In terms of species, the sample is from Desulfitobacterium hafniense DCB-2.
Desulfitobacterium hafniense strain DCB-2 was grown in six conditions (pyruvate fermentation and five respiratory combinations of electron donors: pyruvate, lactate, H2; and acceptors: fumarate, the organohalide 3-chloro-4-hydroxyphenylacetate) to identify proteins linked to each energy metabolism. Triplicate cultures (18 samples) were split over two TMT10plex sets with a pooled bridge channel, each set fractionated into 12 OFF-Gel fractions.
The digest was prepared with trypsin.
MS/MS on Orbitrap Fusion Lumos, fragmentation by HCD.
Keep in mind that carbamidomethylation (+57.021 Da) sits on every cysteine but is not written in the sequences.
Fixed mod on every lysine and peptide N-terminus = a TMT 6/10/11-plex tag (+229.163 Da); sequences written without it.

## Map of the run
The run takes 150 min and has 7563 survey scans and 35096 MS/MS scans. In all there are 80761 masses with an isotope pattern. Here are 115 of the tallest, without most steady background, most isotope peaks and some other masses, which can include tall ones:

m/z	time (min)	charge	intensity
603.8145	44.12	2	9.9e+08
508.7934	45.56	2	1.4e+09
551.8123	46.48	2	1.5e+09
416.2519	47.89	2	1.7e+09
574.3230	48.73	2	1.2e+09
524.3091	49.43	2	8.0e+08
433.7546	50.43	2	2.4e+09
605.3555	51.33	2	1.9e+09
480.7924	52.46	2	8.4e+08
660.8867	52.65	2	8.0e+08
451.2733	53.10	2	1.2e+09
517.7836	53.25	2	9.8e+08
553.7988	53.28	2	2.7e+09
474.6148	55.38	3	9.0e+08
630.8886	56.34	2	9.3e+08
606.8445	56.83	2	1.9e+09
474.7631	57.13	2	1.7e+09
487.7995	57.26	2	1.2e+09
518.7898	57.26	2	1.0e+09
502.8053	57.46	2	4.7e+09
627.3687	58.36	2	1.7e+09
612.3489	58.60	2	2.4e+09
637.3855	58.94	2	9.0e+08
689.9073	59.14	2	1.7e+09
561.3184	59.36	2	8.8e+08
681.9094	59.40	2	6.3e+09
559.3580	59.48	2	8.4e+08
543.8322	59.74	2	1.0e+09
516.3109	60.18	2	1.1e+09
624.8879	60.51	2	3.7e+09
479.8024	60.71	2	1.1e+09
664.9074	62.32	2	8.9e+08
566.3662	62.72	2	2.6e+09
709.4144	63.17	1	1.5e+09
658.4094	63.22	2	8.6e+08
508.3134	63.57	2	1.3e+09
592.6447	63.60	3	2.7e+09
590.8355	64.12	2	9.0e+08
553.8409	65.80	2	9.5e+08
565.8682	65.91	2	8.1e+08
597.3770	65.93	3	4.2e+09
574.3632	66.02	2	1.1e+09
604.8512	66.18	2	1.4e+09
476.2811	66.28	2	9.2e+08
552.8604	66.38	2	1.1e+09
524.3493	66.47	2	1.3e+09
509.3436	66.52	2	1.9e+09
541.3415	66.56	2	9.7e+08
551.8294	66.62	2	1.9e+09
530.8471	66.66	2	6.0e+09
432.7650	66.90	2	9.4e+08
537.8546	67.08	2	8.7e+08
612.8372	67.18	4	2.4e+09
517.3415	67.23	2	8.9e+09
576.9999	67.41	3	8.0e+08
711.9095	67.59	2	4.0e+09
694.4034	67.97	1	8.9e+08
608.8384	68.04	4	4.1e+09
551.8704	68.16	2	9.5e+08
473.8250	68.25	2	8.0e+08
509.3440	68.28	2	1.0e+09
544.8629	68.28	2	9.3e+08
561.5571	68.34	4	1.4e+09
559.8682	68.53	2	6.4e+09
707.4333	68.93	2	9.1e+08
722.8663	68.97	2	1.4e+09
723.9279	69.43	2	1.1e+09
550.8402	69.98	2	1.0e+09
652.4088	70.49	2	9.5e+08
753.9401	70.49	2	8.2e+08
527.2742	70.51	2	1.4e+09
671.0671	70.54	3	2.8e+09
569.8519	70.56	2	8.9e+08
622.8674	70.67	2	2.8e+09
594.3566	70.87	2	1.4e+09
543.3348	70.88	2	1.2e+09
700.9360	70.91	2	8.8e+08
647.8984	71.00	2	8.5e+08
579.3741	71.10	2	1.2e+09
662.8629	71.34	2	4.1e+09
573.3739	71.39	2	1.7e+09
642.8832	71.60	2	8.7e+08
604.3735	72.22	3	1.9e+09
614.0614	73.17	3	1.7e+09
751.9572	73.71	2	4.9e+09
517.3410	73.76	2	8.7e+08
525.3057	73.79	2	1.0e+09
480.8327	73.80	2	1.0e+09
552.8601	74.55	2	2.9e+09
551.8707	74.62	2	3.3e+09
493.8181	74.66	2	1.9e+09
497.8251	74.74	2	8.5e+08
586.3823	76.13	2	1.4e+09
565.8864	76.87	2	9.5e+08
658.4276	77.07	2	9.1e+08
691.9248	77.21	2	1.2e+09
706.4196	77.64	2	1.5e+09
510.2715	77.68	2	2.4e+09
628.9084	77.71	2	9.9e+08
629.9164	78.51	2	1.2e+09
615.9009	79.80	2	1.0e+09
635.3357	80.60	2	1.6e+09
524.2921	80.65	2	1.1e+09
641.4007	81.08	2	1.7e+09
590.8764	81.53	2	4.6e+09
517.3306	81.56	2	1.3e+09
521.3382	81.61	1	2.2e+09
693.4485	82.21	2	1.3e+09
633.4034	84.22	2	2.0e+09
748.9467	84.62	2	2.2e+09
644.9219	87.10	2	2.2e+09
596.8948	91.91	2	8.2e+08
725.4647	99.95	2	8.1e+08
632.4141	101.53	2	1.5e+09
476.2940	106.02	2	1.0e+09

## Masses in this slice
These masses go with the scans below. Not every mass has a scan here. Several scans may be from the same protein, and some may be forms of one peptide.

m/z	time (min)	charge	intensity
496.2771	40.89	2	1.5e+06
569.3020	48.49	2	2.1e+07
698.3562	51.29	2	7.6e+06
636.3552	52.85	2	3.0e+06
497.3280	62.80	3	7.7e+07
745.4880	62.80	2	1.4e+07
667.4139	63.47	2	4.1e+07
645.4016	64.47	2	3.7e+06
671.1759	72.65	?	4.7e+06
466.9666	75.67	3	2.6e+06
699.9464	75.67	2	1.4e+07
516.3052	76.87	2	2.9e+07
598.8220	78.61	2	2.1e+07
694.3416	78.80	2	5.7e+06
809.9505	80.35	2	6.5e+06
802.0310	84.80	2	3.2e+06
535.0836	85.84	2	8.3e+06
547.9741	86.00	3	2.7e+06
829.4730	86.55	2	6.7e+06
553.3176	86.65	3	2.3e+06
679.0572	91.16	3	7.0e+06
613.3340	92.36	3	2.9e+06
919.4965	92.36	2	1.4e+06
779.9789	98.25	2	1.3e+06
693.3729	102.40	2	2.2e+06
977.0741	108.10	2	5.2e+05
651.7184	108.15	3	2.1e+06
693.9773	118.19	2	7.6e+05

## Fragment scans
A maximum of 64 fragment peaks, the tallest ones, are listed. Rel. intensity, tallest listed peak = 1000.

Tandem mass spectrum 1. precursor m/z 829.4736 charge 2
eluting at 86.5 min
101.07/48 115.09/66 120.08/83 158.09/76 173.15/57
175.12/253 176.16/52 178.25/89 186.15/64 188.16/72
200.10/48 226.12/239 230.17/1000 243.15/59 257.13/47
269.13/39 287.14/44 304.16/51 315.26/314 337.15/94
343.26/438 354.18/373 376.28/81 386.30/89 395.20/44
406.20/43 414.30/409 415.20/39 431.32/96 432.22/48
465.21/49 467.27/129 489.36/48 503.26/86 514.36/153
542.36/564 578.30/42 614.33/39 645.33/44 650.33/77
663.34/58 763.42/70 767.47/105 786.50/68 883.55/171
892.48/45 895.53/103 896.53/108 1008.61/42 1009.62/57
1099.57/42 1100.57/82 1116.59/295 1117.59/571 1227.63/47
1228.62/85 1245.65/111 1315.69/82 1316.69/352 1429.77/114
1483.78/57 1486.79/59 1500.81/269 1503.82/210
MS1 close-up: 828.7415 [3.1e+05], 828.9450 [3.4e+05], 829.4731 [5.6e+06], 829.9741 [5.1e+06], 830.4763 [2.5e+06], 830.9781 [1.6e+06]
Assignment: LAQPQQLFAQER
Conf.: 0.99
From: Peptide chain release factor 3 (prfC, B8G1M0)
Labelled peaks: 101.07 is Q immonium, 120.08 is F immonium, 158.09 is y1-NH3, 175.12 is y1, 200.10 is int. AQ, 226.12 is int. QP, 230.17 is intact tag, 257.13 is int. QQ, 287.14 is y2-NH3, 304.16 is y2, 315.26 is a1, 343.26 is b1, 354.18 is int. QPQ, 386.30 is a2, 414.30 is b2, 415.20 is y3-NH3, 432.22 is y3, 467.27 is int. PQQL, 503.26 is y4, 514.36 is a3, 542.36 is b3, 614.33 is int. PQQLF, 650.33 is y5, 763.42 is y6, 767.47 is b5, 895.53 is b6, 896.53 is b6 M+1, 1008.61 is b7, 1099.57 is y9-NH3, 1116.59 is y9, 1227.63 is y10-NH3, 1315.69 is y11

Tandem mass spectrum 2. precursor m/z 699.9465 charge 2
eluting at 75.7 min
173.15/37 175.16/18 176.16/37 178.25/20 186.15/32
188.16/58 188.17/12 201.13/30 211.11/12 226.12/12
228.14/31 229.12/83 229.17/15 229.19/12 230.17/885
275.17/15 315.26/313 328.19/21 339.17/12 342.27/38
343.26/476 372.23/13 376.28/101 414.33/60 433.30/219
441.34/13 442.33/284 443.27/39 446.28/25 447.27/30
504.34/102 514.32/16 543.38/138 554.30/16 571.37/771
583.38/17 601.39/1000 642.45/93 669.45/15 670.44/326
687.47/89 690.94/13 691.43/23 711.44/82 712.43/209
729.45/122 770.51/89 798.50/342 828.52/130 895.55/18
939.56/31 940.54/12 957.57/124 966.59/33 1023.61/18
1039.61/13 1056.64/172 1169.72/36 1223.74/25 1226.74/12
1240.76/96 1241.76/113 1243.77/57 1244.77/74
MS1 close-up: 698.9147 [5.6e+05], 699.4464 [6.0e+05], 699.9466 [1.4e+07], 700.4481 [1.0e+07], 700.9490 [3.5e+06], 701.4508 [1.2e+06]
Assignment: IVEVQPAGK
Conf.: 0.99
From: Methionyl-tRNA formyltransferase (fmt, B8FS80)
Labelled peaks: 201.13 is int. VE-CO, 211.11 is int. VE-H2O, 226.12 is int. QP, 228.14 is int. VQ, 229.12 is int. VE, 230.17 is intact tag, 315.26 is a1, 328.19 is int. VEV, 343.26 is b1, 376.28 is y1, 414.33 is a2, 433.30 is y2, 442.33 is b2, 504.34 is y3, 543.38 is a3, 571.37 is b3, 583.38 is y4-H2O, 601.39 is y4, 642.45 is a4, 670.44 is b4, 690.94 is prec-H2O++, 691.43 is prec-NH3++, 712.43 is y5-NH3, 729.45 is y5, 770.51 is a5, 798.50 is b5, 828.52 is y6, 895.55 is b6, 939.56 is y7-H2O, 940.54 is y7-NH3, 957.57 is y7, 966.59 is b7, 1023.61 is b8, 1039.61 is y8-NH3, 1056.64 is y8

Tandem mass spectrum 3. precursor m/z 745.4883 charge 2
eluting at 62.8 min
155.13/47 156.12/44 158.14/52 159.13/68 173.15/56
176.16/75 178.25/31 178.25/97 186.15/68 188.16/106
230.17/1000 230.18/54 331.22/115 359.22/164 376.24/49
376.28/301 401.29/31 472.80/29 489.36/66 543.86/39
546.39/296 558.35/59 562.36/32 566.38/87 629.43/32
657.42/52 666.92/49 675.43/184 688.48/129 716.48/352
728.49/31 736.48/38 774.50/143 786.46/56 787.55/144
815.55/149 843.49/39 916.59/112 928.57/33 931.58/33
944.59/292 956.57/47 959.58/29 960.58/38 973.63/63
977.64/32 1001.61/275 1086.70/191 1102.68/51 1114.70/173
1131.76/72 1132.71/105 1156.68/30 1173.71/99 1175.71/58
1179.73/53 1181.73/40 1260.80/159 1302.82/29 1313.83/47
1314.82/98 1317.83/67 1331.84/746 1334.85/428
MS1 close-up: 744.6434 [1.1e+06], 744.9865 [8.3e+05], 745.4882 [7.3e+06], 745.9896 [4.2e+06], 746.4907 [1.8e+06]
Assignment: EKVEGIK
Conf.: 0.99
From: Protein O-D-mannosyltransferase (Dhaf_4667, B8FXR3)
Labelled peaks: 230.17 is intact tag, 331.22 is a1, 359.22 is b1, 376.28 is y1, 472.80 is b4++, 489.36 is y2, 546.39 is y3, 566.38 is y6++, 657.42 is y4-H2O, 675.43 is y4, 688.48 is a2, 716.48 is b2, 736.48 is prec-H2O++, 774.50 is y5, 787.55 is a3, 815.55 is b3, 916.59 is a4, 944.59 is b4, 1001.61 is b5, 1086.70 is a6, 1114.70 is b6, 1131.76 is y6

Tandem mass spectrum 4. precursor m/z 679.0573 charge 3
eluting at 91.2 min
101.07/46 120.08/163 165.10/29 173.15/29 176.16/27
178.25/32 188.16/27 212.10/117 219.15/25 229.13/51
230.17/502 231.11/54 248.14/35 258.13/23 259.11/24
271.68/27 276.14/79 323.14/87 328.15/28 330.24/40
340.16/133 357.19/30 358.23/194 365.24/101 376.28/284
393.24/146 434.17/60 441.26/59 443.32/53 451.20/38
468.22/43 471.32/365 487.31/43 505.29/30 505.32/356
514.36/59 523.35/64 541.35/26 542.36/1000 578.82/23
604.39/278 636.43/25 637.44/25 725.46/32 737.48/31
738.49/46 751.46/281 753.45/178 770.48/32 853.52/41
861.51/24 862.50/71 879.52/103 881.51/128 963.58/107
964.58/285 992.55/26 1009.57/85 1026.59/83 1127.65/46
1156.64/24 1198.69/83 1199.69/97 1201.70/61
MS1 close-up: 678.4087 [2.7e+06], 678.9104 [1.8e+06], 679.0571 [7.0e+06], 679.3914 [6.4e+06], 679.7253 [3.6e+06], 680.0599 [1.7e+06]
Assignment: QLAPNQQFQFVEK
Conf.: 0.99
From: Uroporphyrinogen decarboxylase (URO-D) domain-containing protein (Dhaf_2932, B8FYN2)
Labelled peaks: 101.07 is Q immonium, 120.08 is F immonium, 212.10 is int. PN, 230.17 is intact tag, 248.14 is int. QF-CO, 276.14 is int. QF, 330.24 is a1, 340.16 is int. PNQ, 358.23 is b1, 376.28 is y1, 443.32 is a2, 468.22 is int. PNQQ, 471.32 is b2, 487.31 is y2-H2O, 505.29 is y6-NH3++, 505.32 is y2, 514.36 is a3, 542.36 is b3, 604.39 is y3, 725.46 is a5, 751.46 is y4, 753.45 is b5, 853.52 is a6, 861.51 is y5-H2O, 862.50 is y5-NH3, 879.52 is y5, 881.51 is b6, 992.55 is b7-NH3, 1009.57 is b7, 1026.59 is y6, 1156.64 is b8

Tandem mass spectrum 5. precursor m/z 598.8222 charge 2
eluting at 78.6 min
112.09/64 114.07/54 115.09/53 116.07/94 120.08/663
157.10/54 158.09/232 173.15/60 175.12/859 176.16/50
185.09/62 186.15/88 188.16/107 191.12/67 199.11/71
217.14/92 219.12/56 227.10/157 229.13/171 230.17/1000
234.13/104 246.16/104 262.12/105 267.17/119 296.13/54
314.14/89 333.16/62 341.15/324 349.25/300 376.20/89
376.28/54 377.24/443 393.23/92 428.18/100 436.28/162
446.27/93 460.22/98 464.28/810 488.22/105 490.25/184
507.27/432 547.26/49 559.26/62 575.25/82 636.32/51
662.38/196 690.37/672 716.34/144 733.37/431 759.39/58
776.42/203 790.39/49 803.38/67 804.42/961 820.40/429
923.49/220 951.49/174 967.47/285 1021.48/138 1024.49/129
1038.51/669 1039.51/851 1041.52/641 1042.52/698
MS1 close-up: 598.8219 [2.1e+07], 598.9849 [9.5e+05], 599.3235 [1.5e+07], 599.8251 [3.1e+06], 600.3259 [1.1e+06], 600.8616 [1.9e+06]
Assignment: FSPENFAR
Conf.: 0.99
From: Peptide chain release factor 3 (prfC, B8G1M0)
Labelled peaks: 112.09 is R-NH3 immonium, 120.08 is F immonium, 157.10 is int. SP-CO, 158.09 is y1-NH3, 175.12 is y1, 185.09 is int. SP, 191.12 is int. FA-CO, 199.11 is int. PE-CO, 219.12 is int. FA, 227.10 is int. PE, 229.13 is y2-NH3, 230.17 is intact tag, 234.13 is int. NF-CO, 246.16 is y2, 262.12 is int. NF, 296.13 is int. SPE-H2O, 314.14 is int. SPE, 333.16 is int. NFA, 341.15 is int. PEN, 349.25 is a1, 376.20 is y3-NH3, 377.24 is b1, 393.23 is y3, 428.18 is int. SPEN, 436.28 is a2, 446.27 is b2-H2O, 464.28 is b2, 488.22 is int. PENF, 490.25 is y4-NH3, 507.27 is y4, 559.26 is int. PENFA, 636.32 is y5, 662.38 is a4, 690.37 is b4, 716.34 is y6-NH3, 733.37 is y6, 776.42 is a5, 803.38 is y7-NH3, 804.42 is b5, 820.40 is y7, 923.49 is a6, 951.49 is b6

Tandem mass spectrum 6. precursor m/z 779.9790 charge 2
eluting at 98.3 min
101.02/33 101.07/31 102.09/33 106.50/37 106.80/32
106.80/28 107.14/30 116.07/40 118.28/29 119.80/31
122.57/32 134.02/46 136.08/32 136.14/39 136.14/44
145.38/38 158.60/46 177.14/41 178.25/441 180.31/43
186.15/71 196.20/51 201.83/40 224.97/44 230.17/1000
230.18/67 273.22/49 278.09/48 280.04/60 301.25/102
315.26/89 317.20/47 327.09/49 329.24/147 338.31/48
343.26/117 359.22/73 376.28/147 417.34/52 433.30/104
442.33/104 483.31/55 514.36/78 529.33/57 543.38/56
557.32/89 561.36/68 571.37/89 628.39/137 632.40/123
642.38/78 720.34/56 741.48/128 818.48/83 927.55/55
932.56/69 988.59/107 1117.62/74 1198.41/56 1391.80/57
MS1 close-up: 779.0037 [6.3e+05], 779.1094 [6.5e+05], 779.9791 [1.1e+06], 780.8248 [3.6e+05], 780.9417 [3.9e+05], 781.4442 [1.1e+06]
Assignment: VIEGLWAQGK
Conf.: 0.99
From: Uroporphyrinogen decarboxylase (URO-D) domain-containing protein (Dhaf_2932, B8FYN2)
Labelled peaks: 101.07 is Q immonium, 230.17 is intact tag, 301.25 is a1, 329.24 is b1, 376.28 is y1, 433.30 is y2, 442.33 is b2, 543.38 is a3, 561.36 is y3, 571.37 is b3, 628.39 is b4, 632.40 is y4, 741.48 is b5, 818.48 is y5, 927.55 is b6, 988.59 is y7, 1117.62 is y8

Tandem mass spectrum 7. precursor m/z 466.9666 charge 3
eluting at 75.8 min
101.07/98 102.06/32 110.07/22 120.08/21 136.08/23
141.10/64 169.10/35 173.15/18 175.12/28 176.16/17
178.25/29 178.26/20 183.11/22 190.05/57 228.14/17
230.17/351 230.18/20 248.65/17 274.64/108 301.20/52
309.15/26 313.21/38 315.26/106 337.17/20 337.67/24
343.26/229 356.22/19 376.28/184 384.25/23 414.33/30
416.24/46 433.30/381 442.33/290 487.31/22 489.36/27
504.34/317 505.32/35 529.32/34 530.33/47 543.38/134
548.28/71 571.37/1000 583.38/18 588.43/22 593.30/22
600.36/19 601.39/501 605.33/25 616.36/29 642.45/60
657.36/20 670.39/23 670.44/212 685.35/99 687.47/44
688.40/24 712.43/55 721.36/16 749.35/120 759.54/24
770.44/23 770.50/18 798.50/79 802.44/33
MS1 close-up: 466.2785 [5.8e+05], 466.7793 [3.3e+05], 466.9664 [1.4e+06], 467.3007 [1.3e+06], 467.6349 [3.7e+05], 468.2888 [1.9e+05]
The same neutral mass as scan 2, at another charge and at about the same time. Shared peaks include scan 2's b2, b3, b4, b5, y1, y2, y3 and y4.
Assignment: IVEVQPAGK
Conf.: 0.99
From: Methionyl-tRNA formyltransferase (fmt, B8FS80)
Labelled peaks: 101.07 is Q immonium, 102.06 is E immonium, 141.10 is int. PA-CO, 169.10 is int. PA, 228.14 is int. VQ, 230.17 is intact tag, 301.20 is y4++, 315.26 is a1, 343.26 is b1, 376.28 is y1, 414.33 is a2, 433.30 is y2, 442.33 is b2, 487.31 is y3-NH3, 504.34 is y3, 543.38 is a3, 571.37 is b3, 583.38 is y4-H2O, 601.39 is y4, 642.45 is a4, 670.44 is b4, 712.43 is y5-NH3, 770.50 is a5, 798.50 is b5

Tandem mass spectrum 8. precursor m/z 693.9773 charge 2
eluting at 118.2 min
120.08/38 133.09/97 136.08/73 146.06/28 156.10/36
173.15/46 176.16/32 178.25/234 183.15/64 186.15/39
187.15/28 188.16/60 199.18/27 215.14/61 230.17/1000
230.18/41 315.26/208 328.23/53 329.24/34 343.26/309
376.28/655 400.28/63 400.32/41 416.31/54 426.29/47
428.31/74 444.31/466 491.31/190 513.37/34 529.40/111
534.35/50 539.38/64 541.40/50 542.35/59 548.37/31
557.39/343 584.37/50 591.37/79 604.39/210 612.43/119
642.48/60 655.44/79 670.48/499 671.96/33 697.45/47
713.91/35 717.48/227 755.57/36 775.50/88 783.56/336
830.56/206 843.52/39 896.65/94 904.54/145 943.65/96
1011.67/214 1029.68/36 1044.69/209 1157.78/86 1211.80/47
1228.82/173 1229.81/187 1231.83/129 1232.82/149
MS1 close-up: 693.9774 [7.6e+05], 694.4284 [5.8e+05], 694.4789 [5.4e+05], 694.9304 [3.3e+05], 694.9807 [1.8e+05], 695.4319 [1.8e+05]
Assignment: LTILLLDK
Conf.: 0.99
From: Adenylyltransferase (Dhaf_2449, B8FU63)
Labelled peaks: 187.15 is int. TI-CO, 215.14 is int. TI, 230.17 is intact tag, 315.26 is a1, 328.23 is int. TIL, 343.26 is b1, 376.28 is y1, 416.31 is a2, 426.29 is b2-H2O, 444.31 is b2, 491.31 is y2, 529.40 is a3, 539.38 is b3-H2O, 557.39 is b3, 604.39 is y3, 642.48 is a4, 670.48 is b4, 717.48 is y4, 755.57 is a5, 783.56 is b5, 830.56 is y5, 896.65 is b6, 943.65 is y6, 1011.67 is b7, 1044.69 is y7

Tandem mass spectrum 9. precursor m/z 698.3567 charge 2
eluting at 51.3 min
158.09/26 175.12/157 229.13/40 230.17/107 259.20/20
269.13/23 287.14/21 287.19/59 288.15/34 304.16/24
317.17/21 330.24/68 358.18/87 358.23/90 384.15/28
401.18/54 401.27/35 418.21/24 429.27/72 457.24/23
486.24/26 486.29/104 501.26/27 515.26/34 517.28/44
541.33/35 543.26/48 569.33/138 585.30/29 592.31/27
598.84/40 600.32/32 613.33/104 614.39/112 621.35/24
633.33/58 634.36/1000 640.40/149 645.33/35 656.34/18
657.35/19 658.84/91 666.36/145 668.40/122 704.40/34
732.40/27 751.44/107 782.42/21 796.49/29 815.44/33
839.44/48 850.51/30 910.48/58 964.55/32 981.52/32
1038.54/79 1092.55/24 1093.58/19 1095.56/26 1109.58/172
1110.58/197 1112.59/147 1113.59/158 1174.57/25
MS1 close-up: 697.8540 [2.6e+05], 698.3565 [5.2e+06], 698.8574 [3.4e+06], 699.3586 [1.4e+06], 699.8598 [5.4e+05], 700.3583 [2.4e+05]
Assignment: GAAGM[Oxidation]VM[Oxidation]VNER
Conf.: 0.99
From: Uroporphyrinogen decarboxylase (URO-D) domain-containing protein (Dhaf_2932, B8FYN2)
Labelled peaks: 158.09 is y1-NH3, 175.12 is y1, 230.17 is intact tag, 259.20 is a1, 287.14 is y2-NH3, 287.19 is b1, 304.16 is y2, 330.24 is a2, 358.23 is b2, 401.18 is y3-NH3, 401.27 is a3, 418.21 is y3, 429.27 is b3, 486.29 is b4, 517.28 is y4, 569.33 is b5-CH4SO, 600.32 is y5-CH4SO, 633.33 is b5, 666.36 is prec-CH4SO++, 668.40 is b6-CH4SO, 704.40 is a6, 732.40 is b6, 815.44 is b7-CH4SO, 1092.55 is b9

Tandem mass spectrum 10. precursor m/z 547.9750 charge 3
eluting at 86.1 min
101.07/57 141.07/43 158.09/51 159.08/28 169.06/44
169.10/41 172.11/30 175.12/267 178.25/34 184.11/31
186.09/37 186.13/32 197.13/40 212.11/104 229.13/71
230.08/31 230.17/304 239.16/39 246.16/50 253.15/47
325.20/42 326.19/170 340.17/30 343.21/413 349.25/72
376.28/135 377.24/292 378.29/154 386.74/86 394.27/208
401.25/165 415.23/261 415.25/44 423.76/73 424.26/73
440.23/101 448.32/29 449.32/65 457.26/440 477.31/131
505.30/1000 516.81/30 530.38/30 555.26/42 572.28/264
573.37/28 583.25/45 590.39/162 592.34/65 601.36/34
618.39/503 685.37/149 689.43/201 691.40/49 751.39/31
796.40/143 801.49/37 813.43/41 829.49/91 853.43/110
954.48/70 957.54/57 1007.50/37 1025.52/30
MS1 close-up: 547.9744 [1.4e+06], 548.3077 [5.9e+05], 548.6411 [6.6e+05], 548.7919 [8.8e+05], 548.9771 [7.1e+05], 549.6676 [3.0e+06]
Assignment: FQLAT[Dehydrated]GQLDNPAR
Conf.: 0.90
From: Large ribosomal subunit protein uL29 (rpmC, B8G1X4)
Labelled peaks: 101.07 is Q immonium, 141.07 is int. T[Dehydrated]G, 158.09 is y1-NH3, 169.10 is int. PA, 172.11 is y3++, 175.12 is y1, 184.11 is int. NP-CO, 186.09 is int. GQ, 212.11 is int. NP, 229.13 is y4++, 230.08 is int. DN, 230.17 is intact tag, 246.16 is y2, 325.20 is y3-H2O, 326.19 is y3-NH3, 340.17 is int. AT[Dehydrated]GQ, 343.21 is y3, 349.25 is a1, 377.24 is b1, 440.23 is y4-NH3, 457.26 is y4, 477.31 is a2, 505.30 is b2, 555.26 is y5-NH3, 572.28 is y5, 590.39 is a3, 601.36 is b3-NH3, 618.39 is b3, 685.37 is y6, 689.43 is b4, 796.40 is y7-NH3, 801.49 is a6, 813.43 is y7, 829.49 is b6, 853.43 is y8-NH3, 957.54 is b7, 1007.50 is y10-NH3

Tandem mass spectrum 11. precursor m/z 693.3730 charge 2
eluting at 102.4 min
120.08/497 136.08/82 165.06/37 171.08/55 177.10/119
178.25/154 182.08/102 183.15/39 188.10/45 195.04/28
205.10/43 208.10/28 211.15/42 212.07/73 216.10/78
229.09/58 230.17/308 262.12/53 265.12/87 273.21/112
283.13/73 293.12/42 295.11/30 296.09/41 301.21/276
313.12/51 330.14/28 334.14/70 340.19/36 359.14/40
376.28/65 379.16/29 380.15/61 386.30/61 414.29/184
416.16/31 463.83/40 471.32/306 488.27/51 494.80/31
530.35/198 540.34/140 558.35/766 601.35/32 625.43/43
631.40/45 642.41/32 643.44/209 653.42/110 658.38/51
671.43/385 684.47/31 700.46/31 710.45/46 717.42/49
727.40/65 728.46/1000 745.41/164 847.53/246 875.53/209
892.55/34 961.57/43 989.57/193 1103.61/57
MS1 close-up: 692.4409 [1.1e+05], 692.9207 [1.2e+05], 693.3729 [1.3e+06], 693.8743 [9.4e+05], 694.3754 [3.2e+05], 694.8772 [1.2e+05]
Assignment: ALGSLGFNNTY
Conf.: 0.99
From: Substrate-binding region of ABC-type glycine betaine transport system (Dhaf_2802, B8FXA7)
Labelled peaks: 120.08 is F immonium, 136.08 is Y immonium, 177.10 is int. GF-CO, 182.08 is y1, 188.10 is int. NT-CO, 205.10 is int. GF, 216.10 is int. NT, 229.09 is int. NN, 230.17 is intact tag, 262.12 is int. FN, 265.12 is y2-H2O, 273.21 is a1, 283.13 is y2, 301.21 is b1, 330.14 is int. NNT, 379.16 is y3-H2O, 380.15 is y3-NH3, 386.30 is a2, 414.29 is b2, 471.32 is b3, 530.35 is a4, 540.34 is b4-H2O, 558.35 is b4, 643.44 is a5, 653.42 is b5-H2O, 671.43 is b5, 700.46 is a6, 710.45 is b6-H2O, 728.46 is b6, 847.53 is a7, 875.53 is b7, 961.57 is a8, 989.57 is b8, 1103.61 is b9

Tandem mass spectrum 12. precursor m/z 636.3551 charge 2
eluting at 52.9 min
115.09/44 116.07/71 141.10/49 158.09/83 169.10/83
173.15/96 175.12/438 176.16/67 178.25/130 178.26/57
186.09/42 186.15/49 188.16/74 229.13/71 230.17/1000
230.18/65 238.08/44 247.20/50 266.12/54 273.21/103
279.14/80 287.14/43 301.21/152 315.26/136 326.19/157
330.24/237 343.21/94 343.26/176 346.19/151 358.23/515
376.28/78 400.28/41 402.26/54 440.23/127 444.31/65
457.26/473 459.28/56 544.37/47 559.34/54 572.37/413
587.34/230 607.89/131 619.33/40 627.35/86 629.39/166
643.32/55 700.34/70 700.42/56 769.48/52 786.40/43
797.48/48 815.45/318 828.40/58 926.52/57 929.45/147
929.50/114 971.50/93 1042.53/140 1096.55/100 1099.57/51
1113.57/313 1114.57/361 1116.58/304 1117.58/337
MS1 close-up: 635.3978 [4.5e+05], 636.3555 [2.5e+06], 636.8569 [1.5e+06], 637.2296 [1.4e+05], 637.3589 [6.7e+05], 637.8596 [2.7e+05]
Compared with scan 10, this peptide measures about 370.21 Da lighter. Shared peaks include that scan's y1, y3 and y4. Moved by the same mass: that scan's b6 to 459.28 (b3 here), b7 to 587.34 (b4 here).
Assignment: ATGQLDNPAR
Conf.: 0.99
From: Large ribosomal subunit protein uL29 (rpmC, B8G1X4)
Labelled peaks: 158.09 is y1-NH3, 175.12 is y1, 229.13 is y2-NH3, 230.17 is intact tag, 273.21 is a1, 287.14 is int. TGQ, 301.21 is b1, 326.19 is y3-NH3, 343.21 is y3, 402.26 is b2, 440.23 is y4-NH3, 457.26 is y4, 459.28 is b3, 559.34 is a4, 587.34 is b4, 627.35 is prec-H2O++, 700.42 is b5, 815.45 is b6, 929.50 is b7, 971.50 is y9

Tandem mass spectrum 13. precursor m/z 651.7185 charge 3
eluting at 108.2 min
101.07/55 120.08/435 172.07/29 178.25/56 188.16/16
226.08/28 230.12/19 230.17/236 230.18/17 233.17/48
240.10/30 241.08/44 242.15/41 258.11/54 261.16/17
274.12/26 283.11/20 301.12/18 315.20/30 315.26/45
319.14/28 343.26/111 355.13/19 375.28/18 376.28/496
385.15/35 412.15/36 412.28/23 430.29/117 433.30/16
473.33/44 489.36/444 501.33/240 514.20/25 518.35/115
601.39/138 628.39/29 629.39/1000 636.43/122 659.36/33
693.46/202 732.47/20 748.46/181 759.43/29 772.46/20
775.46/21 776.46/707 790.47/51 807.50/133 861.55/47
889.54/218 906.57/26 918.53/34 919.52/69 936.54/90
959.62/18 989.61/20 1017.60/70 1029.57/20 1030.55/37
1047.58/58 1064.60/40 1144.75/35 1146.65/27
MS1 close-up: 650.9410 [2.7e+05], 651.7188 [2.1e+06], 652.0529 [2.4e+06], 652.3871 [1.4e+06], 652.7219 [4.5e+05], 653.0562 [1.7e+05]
Assignment: LSAQFLQENGFIK
Conf.: 0.99
From: Aliphatic sulfonates family ABC transporter, periplsmic ligand-binding protein (Dhaf_3641, B8FQX1)
Labelled peaks: 101.07 is Q immonium, 120.08 is F immonium, 172.07 is int. NG, 230.12 is int. QE-CO, 230.17 is intact tag, 233.17 is int. FL-CO, 240.10 is int. QE-H2O, 242.15 is int. LQ, 258.11 is int. QE, 261.16 is int. FL, 283.11 is int. ENG-H2O, 301.12 is int. ENG, 315.26 is a1, 319.14 is int. NGF, 343.26 is b1, 376.28 is y1, 412.28 is b2-H2O, 430.29 is b2, 473.33 is a3, 489.36 is y2, 501.33 is b3, 601.39 is a4, 629.39 is b4, 636.43 is y3, 693.46 is y4, 748.46 is a5, 759.43 is b5-NH3, 776.46 is b5, 790.47 is y5-NH3, 807.50 is y5, 861.55 is a6, 889.54 is b6, 918.53 is y6-H2O, 919.52 is y6-NH3, 936.54 is y6, 989.61 is a7, 1017.60 is b7, 1047.58 is y7-NH3, 1064.60 is y7, 1146.65 is b8

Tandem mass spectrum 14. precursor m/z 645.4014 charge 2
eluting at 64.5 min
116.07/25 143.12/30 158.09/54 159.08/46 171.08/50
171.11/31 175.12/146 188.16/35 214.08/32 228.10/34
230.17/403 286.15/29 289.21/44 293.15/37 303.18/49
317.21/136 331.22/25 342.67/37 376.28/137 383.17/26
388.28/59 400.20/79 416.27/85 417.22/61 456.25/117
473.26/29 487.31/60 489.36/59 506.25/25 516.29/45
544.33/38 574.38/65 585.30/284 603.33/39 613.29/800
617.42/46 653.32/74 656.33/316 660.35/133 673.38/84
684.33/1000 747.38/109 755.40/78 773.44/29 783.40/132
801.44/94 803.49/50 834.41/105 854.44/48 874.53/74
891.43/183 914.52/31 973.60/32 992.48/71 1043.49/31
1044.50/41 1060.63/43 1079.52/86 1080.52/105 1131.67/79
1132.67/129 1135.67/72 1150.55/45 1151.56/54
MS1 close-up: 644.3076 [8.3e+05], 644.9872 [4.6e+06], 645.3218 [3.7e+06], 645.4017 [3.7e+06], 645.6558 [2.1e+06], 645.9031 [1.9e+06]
Assignment: SVAGEQLK
Conf.: 0.99
From: Aliphatic sulfonates family ABC transporter, periplsmic ligand-binding protein (Dhaf_3641, B8FQX1)
Labelled peaks: 230.17 is intact tag, 289.21 is a1, 317.21 is b1, 376.28 is y1, 388.28 is a2, 416.27 is b2, 487.31 is b3, 489.36 is y2, 544.33 is b4, 617.42 is y3, 673.38 is b5, 773.44 is a6, 801.44 is b6, 803.49 is y5, 874.53 is y6, 914.52 is b7, 973.60 is y7

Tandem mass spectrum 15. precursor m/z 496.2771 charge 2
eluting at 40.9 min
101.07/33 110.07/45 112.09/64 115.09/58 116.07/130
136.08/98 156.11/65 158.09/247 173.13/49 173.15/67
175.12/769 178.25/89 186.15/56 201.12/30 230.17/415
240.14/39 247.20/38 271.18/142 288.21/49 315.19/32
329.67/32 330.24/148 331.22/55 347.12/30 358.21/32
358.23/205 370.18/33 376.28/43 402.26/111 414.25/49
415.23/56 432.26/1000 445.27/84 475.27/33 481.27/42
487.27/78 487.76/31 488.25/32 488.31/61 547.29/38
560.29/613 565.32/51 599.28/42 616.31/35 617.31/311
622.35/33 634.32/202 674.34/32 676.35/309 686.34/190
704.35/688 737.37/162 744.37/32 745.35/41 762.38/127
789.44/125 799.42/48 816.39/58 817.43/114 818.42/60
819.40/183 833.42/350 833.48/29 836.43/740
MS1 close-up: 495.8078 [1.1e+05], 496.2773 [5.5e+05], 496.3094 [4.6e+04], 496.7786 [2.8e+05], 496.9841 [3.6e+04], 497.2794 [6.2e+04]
Assignment: QSDGSLR
Conf.: 0.99
From: Radical SAM domain protein (Dhaf_3141, B8G0A3)
Labelled peaks: 101.07 is Q immonium, 112.09 is R-NH3 immonium, 158.09 is y1-NH3, 173.13 is int. SL-CO, 175.12 is y1, 201.12 is int. SL, 230.17 is intact tag, 271.18 is y2-NH3, 288.21 is y2, 330.24 is a1, 347.12 is int. SDGS, 358.21 is y3-NH3, 358.23 is b1, 414.25 is y4-H2O, 415.23 is y4-NH3, 432.26 is y4, 445.27 is b2, 487.27 is prec-H2O++, 487.76 is prec-NH3++, 547.29 is y5, 560.29 is b3, 616.31 is y6-H2O, 617.31 is b4, 634.32 is y6, 676.35 is a5, 686.34 is b5-H2O, 704.35 is b5, 789.44 is a6, 799.42 is b6-H2O, 817.43 is b6

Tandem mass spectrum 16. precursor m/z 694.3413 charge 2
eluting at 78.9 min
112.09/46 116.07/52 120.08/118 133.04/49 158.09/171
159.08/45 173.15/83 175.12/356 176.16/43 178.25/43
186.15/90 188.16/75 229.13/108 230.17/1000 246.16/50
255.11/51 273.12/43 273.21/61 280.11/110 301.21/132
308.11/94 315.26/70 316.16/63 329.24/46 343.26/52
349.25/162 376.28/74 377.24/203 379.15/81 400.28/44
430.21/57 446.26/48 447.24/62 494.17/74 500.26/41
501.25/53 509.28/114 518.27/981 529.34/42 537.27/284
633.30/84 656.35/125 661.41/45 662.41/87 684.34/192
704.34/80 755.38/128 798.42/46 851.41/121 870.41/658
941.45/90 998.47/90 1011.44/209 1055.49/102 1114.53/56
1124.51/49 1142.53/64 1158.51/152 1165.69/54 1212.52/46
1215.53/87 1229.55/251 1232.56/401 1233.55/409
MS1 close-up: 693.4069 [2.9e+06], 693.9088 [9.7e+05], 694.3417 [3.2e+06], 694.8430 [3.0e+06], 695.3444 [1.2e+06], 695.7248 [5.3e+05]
Assignment: FCFADAGGSAR
Conf.: 0.99
From: Radical SAM domain protein (Dhaf_3141, B8G0A3)
Labelled peaks: 112.09 is R-NH3 immonium, 120.08 is F immonium, 133.04 is C(cam) immonium, 158.09 is y1-NH3, 159.08 is int. SA, 175.12 is y1, 229.13 is y2-NH3, 230.17 is intact tag, 246.16 is y2, 273.12 is int. AGGS, 280.11 is int. CF-CO, 308.11 is int. CF, 316.16 is y3-NH3, 349.25 is a1, 377.24 is b1, 379.15 is int. CFA, 430.21 is y5-NH3, 447.24 is y5, 494.17 is int. CFAD, 500.26 is y6-H2O, 501.25 is y6-NH3, 509.28 is a2, 518.27 is y6, 537.27 is b2, 633.30 is y7, 656.35 is a3, 684.34 is b3, 704.34 is y8, 755.38 is b4, 851.41 is y9, 870.41 is b5, 941.45 is b6, 998.47 is b7, 1011.44 is y10, 1055.49 is b8, 1114.53 is a9, 1124.51 is b9-H2O, 1142.53 is b9

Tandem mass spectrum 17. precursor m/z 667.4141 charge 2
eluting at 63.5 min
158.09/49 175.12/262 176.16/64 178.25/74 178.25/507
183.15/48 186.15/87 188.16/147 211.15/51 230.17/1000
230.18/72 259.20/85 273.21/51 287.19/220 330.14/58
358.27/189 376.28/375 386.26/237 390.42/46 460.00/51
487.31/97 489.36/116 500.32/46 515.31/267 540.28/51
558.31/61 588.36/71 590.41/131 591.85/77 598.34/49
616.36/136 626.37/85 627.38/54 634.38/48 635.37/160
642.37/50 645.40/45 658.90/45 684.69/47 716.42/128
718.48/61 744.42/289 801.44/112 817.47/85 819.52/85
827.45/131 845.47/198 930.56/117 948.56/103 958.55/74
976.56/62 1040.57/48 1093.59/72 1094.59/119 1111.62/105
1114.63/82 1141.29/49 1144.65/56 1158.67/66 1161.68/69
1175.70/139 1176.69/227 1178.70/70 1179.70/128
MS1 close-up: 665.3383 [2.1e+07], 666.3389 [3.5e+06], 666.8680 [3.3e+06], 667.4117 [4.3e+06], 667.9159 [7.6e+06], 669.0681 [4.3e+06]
Assignment: GVETQTIK
Conf.: 0.99
From: Peptide chain release factor 3 (prfC, B8G1M0)
Labelled peaks: 230.17 is intact tag, 259.20 is a1, 287.19 is b1, 358.27 is a2, 376.28 is y1, 386.26 is b2, 487.31 is a3, 489.36 is y2, 515.31 is b3, 588.36 is a4, 590.41 is y3, 598.34 is b4-H2O, 616.36 is b4, 658.90 is prec-NH3++, 716.42 is a5, 718.48 is y4, 744.42 is b5, 817.47 is a6, 819.52 is y5, 827.45 is b6-H2O, 845.47 is b6, 930.56 is y6-H2O, 948.56 is y6, 958.55 is b7

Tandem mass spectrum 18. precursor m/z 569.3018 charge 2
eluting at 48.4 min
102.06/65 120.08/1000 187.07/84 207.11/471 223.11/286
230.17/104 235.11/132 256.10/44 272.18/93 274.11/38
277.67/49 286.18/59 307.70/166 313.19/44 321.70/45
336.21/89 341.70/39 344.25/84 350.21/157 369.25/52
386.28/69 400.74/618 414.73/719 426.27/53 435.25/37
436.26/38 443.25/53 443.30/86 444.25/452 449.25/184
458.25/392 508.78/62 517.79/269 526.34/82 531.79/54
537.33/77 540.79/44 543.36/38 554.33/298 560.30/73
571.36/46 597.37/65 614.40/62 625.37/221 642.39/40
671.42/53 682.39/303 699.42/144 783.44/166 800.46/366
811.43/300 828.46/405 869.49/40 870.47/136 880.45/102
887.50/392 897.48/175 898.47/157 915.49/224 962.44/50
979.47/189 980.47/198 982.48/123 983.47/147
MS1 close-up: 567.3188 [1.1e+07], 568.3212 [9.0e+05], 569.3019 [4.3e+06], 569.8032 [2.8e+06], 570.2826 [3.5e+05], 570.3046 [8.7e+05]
Assignment: RGQAGESFG
Conf.: 0.99
From: Methionyl-tRNA formyltransferase (fmt, B8FS80)
Labelled peaks: 102.06 is E immonium, 120.08 is F immonium, 187.07 is int. GE, 207.11 is int. SF-CO, 223.11 is y2, 230.17 is intact tag, 235.11 is int. SF, 256.10 is int. GES-H2O, 274.11 is int. GES, 313.19 is b4-NH3++, 321.70 is b4++, 341.70 is b5-NH3++, 350.21 is b5++, 386.28 is b1, 414.73 is b6++, 426.27 is b2-NH3, 443.30 is b2, 449.25 is b7-H2O++, 458.25 is b7++, 531.79 is b8++, 543.36 is a3, 554.33 is b3-NH3, 560.30 is prec-H2O++, 571.36 is b3, 614.40 is a4, 625.37 is b4-NH3, 642.39 is b4, 671.42 is a5, 682.39 is b5-NH3, 699.42 is b5, 800.46 is a6, 811.43 is b6-NH3, 828.46 is b6, 887.50 is a7, 897.48 is b7-H2O, 898.47 is b7-NH3, 915.49 is b7

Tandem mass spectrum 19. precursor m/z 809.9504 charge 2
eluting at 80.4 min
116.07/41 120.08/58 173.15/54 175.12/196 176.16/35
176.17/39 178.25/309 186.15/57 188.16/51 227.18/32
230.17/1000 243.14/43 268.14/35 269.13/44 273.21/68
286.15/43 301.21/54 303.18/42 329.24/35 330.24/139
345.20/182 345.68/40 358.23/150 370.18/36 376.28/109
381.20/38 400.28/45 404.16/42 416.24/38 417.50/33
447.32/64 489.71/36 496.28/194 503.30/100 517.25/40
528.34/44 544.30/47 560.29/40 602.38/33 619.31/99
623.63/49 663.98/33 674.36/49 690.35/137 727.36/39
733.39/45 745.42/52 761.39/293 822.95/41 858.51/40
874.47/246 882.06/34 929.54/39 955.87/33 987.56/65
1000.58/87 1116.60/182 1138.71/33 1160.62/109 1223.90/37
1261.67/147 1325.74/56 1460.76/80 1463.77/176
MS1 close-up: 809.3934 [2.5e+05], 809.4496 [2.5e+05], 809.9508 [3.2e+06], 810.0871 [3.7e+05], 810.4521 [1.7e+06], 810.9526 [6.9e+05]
Assignment: QTCAALLEVTQR
Conf.: 0.99
From: Radical SAM domain protein (Dhaf_3141, B8G0A3)
Labelled peaks: 175.12 is y1, 230.17 is intact tag, 286.15 is y2-NH3, 303.18 is y2, 330.24 is a1, 358.23 is b1, 404.16 is int. TCAA, 503.30 is y4, 619.31 is b3, 690.35 is b4, 733.39 is a5, 745.42 is y6, 761.39 is b5, 858.51 is y7, 874.47 is b6, 929.54 is y8, 987.56 is b7, 1000.58 is y9, 1116.60 is b8, 1160.62 is y10, 1261.67 is y11

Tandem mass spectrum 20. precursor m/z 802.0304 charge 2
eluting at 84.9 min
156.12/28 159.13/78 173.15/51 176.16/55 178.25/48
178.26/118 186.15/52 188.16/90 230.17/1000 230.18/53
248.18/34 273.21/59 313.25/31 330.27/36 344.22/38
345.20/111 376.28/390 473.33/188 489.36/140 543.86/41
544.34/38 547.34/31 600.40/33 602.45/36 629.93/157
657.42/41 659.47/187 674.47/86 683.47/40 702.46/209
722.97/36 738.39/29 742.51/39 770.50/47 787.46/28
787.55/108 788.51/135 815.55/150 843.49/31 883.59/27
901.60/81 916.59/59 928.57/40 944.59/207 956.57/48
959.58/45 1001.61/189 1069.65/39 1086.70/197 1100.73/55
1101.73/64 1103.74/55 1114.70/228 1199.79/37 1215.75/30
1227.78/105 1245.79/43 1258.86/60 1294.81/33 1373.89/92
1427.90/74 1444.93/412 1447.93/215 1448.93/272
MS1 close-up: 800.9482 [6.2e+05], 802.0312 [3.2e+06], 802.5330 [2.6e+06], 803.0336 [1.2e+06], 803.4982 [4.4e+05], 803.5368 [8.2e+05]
Assignment: DKIEGLLK
Conf.: 0.99
From: Protein O-D-mannosyltransferase (Dhaf_4667, B8FXR3)
Labelled peaks: 230.17 is intact tag, 345.20 is b1, 376.28 is y1, 489.36 is y2, 600.40 is int. KIE, 602.45 is y3, 629.93 is y7++, 657.42 is int. KIEG, 659.47 is y4, 674.47 is a2, 702.46 is b2, 770.50 is y5-H2O, 787.55 is a3, 788.51 is y5, 815.55 is b3, 883.59 is y6-H2O, 901.60 is y6, 916.59 is a4, 944.59 is b4, 1001.61 is b5, 1086.70 is a6, 1114.70 is b6, 1199.79 is a7, 1227.78 is b7, 1258.86 is y7

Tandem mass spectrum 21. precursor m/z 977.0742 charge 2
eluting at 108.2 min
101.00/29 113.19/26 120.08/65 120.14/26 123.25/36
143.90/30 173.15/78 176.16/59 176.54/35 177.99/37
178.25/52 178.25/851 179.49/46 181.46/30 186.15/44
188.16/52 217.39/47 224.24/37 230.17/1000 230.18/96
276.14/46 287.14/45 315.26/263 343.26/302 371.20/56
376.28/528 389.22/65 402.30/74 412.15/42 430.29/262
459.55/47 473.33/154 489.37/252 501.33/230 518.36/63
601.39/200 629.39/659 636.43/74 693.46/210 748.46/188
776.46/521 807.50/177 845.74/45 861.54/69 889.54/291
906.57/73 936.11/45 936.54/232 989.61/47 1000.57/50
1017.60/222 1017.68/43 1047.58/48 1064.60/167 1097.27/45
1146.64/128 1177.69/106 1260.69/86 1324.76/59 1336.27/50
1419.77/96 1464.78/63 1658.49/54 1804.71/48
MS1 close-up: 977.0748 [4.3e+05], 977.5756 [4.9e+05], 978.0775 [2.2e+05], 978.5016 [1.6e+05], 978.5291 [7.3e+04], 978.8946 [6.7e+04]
The same neutral mass as scan 13, at another charge and at about the same time. Recurring here: scan 13's b8, y1, y2, y3, y4, y5, y6 and y7.
Assignment: LSAQFLQENGFIK
Conf.: 0.99
From: Aliphatic sulfonates family ABC transporter, periplsmic ligand-binding protein (Dhaf_3641, B8FQX1)
Labelled peaks: 120.08 is F immonium, 230.17 is intact tag, 276.14 is int. QF, 287.14 is int. SAQ, 315.26 is a1, 343.26 is b1, 371.20 is int. LQE, 376.28 is y1, 389.22 is int. QFL, 402.30 is a2, 430.29 is b2, 473.33 is a3, 489.37 is y2, 501.33 is b3, 601.39 is a4, 629.39 is b4, 636.43 is y3, 693.46 is y4, 748.46 is a5, 776.46 is b5, 807.50 is y5, 861.54 is a6, 889.54 is b6, 936.54 is y6, 989.61 is a7, 1000.57 is b7-NH3, 1017.60 is b7, 1047.58 is y7-NH3, 1064.60 is y7, 1146.64 is b8, 1177.69 is y8, 1260.69 is b9, 1324.76 is y9, 1464.78 is b11

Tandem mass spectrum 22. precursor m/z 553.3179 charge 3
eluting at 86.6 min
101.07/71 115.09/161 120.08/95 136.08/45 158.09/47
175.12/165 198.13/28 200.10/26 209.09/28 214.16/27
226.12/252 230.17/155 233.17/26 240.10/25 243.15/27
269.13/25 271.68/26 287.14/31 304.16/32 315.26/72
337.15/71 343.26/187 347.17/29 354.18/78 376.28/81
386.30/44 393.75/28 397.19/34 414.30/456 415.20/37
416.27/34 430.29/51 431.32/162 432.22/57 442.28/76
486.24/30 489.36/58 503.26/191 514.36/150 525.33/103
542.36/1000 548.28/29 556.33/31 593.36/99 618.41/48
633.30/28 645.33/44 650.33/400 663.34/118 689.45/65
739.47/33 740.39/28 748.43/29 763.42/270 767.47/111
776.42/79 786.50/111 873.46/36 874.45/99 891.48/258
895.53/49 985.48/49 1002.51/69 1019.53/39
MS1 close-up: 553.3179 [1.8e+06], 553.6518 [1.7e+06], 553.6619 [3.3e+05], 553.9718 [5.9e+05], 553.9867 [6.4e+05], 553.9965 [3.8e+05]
The same neutral mass as scan 1, in a different charge state and at about the same time. Shared peaks include scan 1's b5, b6, y1, y2, y3, y4, y5 and y6.
Assignment: LAQPQQLFAQER
Conf.: 0.99
From: Peptide chain release factor 3 (prfC, B8G1M0)
Labelled peaks: 101.07 is Q immonium, 120.08 is F immonium, 158.09 is y1-NH3, 175.12 is y1, 198.13 is int. QP-CO, 200.10 is int. AQ, 226.12 is int. QP, 230.17 is intact tag, 287.14 is y2-NH3, 304.16 is y2, 315.26 is a1, 343.26 is b1, 347.17 is int. FAQ, 354.18 is int. QPQ, 386.30 is a2, 414.30 is b2, 415.20 is y3-NH3, 432.22 is y3, 486.24 is y4-NH3, 503.26 is y4, 514.36 is a3, 525.33 is b3-NH3, 542.36 is b3, 633.30 is y5-NH3, 650.33 is y5, 739.47 is a5, 763.42 is y6, 767.47 is b5, 873.46 is y7-H2O, 874.45 is y7-NH3, 891.48 is y7, 895.53 is b6, 1002.51 is y8-NH3, 1019.53 is y8

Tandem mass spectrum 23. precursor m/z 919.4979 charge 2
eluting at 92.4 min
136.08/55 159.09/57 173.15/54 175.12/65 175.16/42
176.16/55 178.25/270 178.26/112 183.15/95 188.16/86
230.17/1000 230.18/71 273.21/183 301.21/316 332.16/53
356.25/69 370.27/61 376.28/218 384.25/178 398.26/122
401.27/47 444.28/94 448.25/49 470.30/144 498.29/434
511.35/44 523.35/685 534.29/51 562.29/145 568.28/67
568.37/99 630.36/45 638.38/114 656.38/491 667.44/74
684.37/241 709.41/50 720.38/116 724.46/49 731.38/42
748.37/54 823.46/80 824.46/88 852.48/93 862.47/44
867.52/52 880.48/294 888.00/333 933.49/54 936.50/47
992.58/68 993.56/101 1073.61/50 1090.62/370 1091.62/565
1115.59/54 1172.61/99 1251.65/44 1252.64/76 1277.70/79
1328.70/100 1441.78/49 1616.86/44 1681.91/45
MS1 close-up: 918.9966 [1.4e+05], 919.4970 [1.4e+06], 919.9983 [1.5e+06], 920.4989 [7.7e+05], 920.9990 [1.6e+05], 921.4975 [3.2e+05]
Assignment: AM[Oxidation]NWPIGGGADFK
Conf.: 0.99
From: Peptide chain release factor 3 (prfC, B8G1M0)
Labelled peaks: 159.09 is W immonium, 230.17 is intact tag, 273.21 is a1, 301.21 is b1, 376.28 is y1, 384.25 is b2-CH4SO, 448.25 is b2, 498.29 is b3-CH4SO, 523.35 is y2, 534.29 is a3, 562.29 is b3, 638.38 is y3, 684.37 is b4-CH4SO, 709.41 is y4, 720.38 is a4, 748.37 is b4, 823.46 is y6, 862.47 is y7-H2O, 880.48 is y7, 993.56 is y8, 1090.62 is y9, 1251.65 is b11-CH4SO

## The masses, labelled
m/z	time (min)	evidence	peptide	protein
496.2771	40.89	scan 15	QSDGSLR	Radical SAM domain protein (B8G0A3)
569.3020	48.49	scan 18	RGQAGESFG	fmt
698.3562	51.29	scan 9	GAAGM[Oxidation]VM[Oxidation]VNER	Uroporphyrinogen decarboxylase (URO-D) domain-containing protein (B8FYN2)
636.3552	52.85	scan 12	ATGQLDNPAR	rpmC
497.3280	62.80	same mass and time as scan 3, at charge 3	EKVEGIK	Protein O-D-mannosyltransferase (B8FXR3)
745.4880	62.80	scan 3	EKVEGIK	Protein O-D-mannosyltransferase (B8FXR3)
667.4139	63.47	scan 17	GVETQTIK	prfC
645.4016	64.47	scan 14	SVAGEQLK	Aliphatic sulfonates family ABC transporter, periplsmic ligand-binding protein (B8FQX1)
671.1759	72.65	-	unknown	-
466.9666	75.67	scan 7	IVEVQPAGK	fmt
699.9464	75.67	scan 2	IVEVQPAGK	fmt
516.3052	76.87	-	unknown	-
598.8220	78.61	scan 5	FSPENFAR	prfC
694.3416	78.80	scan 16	FCFADAGGSAR	Radical SAM domain protein (B8G0A3)
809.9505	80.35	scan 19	QTCAALLEVTQR	Radical SAM domain protein (B8G0A3)
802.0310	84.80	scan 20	DKIEGLLK	Protein O-D-mannosyltransferase (B8FXR3)
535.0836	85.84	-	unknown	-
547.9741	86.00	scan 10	FQLAT[Dehydrated]GQLDNPAR	rpmC
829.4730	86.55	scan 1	LAQPQQLFAQER	prfC
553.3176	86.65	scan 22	LAQPQQLFAQER	prfC
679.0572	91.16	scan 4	QLAPNQQFQFVEK	Uroporphyrinogen decarboxylase (URO-D) domain-containing protein (B8FYN2)
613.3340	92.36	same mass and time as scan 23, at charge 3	AM[Oxidation]NWPIGGGADFK	prfC
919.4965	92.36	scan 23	AM[Oxidation]NWPIGGGADFK	prfC
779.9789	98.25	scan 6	VIEGLWAQGK	Uroporphyrinogen decarboxylase (URO-D) domain-containing protein (B8FYN2)
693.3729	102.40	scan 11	ALGSLGFNNTY	Substrate-binding region of ABC-type glycine betaine transport system (B8FXA7)
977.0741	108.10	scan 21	LSAQFLQENGFIK	Aliphatic sulfonates family ABC transporter, periplsmic ligand-binding protein (B8FQX1)
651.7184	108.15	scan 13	LSAQFLQENGFIK	Aliphatic sulfonates family ABC transporter, periplsmic ligand-binding protein (B8FQX1)
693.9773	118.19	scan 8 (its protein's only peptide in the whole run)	LTILLLDK	Adenylyltransferase (B8FU63) (rests on one peptide)

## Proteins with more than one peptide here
- Scans 1, 5, 17, 22 and 23: 4 peptides of Peptide chain release factor 3 (prfC, B8G1M0). These scans cover residues 117-124, 167-179, 341-352 and 392-399 of its 529 residues.
- Scans 2, 7 and 18: 2 peptides of Methionyl-tRNA formyltransferase (fmt, B8FS80). These scans cover residues 291-299 and 312-320 of its 320 residues.
- Scans 3 and 20: 2 peptides of Protein O-D-mannosyltransferase (Dhaf_4667, B8FXR3). These scans cover residues 37-43 and 102-109 of its 113 residues.
- Scans 4, 6 and 9: 3 peptides of Uroporphyrinogen decarboxylase (URO-D) domain-containing protein (Dhaf_2932, B8FYN2). These scans cover residues 103-115, 161-171 and 276-285 of its 397 residues.
- Scans 10 and 12: 2 peptides of Large ribosomal subunit protein uL29 (rpmC, B8G1X4). These scans cover residues 30-42 of its 67 residues.
- Scans 13, 14 and 21: 2 peptides of Aliphatic sulfonates family ABC transporter, periplsmic ligand-binding protein (Dhaf_3641, B8FQX1). These scans cover residues 268-275 and 304-316 of its 333 residues.
- Scans 15, 16 and 19: 3 peptides of Radical SAM domain protein (Dhaf_3141, B8G0A3). These scans cover residues 90-101, 108-118 and 325-331 of its 441 residues.